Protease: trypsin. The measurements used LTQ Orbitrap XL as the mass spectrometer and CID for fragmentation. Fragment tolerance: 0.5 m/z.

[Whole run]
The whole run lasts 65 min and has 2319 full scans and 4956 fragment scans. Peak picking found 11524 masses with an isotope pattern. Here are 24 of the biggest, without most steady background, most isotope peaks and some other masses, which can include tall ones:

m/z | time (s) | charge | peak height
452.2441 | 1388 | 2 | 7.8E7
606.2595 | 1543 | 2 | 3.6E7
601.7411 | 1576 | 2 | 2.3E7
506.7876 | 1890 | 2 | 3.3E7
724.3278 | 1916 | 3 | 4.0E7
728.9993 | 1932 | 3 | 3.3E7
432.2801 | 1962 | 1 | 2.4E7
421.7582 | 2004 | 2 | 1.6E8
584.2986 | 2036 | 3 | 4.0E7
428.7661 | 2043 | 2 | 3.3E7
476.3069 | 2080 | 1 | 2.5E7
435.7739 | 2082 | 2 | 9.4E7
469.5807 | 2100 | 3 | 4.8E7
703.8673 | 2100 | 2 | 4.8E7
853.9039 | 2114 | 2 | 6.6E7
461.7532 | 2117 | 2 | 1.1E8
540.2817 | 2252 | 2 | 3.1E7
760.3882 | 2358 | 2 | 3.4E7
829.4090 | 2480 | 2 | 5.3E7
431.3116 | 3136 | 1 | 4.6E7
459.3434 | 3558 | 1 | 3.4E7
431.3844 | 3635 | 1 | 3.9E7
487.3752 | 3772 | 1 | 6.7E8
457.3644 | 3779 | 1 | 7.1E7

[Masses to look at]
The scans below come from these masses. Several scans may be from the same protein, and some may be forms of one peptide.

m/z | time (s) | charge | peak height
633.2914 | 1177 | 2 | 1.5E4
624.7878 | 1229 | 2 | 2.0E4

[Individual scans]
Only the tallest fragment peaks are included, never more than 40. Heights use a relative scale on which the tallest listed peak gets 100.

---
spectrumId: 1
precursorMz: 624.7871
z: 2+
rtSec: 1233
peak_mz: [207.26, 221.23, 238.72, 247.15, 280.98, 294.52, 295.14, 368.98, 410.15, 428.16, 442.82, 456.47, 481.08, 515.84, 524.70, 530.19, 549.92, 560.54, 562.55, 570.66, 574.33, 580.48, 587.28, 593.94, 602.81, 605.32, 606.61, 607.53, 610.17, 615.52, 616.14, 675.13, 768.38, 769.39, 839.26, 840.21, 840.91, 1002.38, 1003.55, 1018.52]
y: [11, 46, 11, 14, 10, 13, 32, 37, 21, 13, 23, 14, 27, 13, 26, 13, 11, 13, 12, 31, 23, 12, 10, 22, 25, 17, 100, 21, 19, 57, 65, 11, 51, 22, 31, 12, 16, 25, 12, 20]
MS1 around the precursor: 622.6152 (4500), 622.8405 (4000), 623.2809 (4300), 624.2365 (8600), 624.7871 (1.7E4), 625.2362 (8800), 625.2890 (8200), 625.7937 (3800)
Fragment ions: 768.38 is y7+; 839.26 is y8+ +A; 1002.38 is y9+ +Y; 247.15 is b2+ +M[+15.9949]V; 410.15 is b3+ +Y; 481.08 is b4+ +A; 616.14 is precursor-H2O++; 769.39 is y7+ M+1; 840.21 is y8+ M+1; 1003.55 is y9+ M+1
Call: M[+15.9949]VYAPSQDHGK - 90%

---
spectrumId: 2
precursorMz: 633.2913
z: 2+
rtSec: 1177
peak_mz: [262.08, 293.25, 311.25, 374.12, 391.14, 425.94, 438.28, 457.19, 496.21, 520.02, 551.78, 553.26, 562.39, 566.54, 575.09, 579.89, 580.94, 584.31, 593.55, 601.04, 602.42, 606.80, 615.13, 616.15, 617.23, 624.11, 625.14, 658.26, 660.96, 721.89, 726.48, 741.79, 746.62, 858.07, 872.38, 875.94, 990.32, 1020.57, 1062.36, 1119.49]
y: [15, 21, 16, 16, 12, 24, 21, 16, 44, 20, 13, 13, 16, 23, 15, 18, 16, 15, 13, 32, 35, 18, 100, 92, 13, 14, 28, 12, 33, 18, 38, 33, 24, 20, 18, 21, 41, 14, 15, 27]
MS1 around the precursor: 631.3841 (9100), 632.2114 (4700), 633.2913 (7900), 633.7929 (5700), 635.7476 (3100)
Fragment ions: 262.08 is y2+ +DK; 438.28 is y7++; 990.32 is y8+ +D; 496.21 is y8++; 391.14 is b3+ +FQD; 520.02 is b4+ +E; 1119.49 is b9+; 374.12 is b3-NH3+; 624.11 is precursor-H2O++
Call: FQDEEAQRDK - 98%

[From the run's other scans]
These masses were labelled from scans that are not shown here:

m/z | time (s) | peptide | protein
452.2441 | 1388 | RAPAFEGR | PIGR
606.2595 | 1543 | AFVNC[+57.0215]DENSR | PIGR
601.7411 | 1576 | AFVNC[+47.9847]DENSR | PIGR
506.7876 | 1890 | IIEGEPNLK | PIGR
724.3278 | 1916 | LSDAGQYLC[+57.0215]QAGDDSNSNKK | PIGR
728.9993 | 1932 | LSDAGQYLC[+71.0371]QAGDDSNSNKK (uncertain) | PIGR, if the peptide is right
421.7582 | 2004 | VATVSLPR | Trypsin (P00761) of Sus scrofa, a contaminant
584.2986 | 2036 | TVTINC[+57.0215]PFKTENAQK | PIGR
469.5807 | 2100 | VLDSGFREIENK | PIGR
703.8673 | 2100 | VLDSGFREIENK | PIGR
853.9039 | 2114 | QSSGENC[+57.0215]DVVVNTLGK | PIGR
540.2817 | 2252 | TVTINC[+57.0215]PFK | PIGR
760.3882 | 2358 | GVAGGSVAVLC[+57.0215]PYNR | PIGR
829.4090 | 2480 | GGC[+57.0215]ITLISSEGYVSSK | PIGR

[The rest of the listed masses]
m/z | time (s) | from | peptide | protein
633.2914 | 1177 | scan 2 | FQDEEAQRDK | -
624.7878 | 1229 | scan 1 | M[+15.9949]VYAPSQDHGK | -
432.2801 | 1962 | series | probably a PEG-type polymer or detergent, in a series with steps of C2H4O | -
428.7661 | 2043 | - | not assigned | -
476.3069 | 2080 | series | probably a PEG-type polymer or detergent, in a series with steps of C2H4O | -
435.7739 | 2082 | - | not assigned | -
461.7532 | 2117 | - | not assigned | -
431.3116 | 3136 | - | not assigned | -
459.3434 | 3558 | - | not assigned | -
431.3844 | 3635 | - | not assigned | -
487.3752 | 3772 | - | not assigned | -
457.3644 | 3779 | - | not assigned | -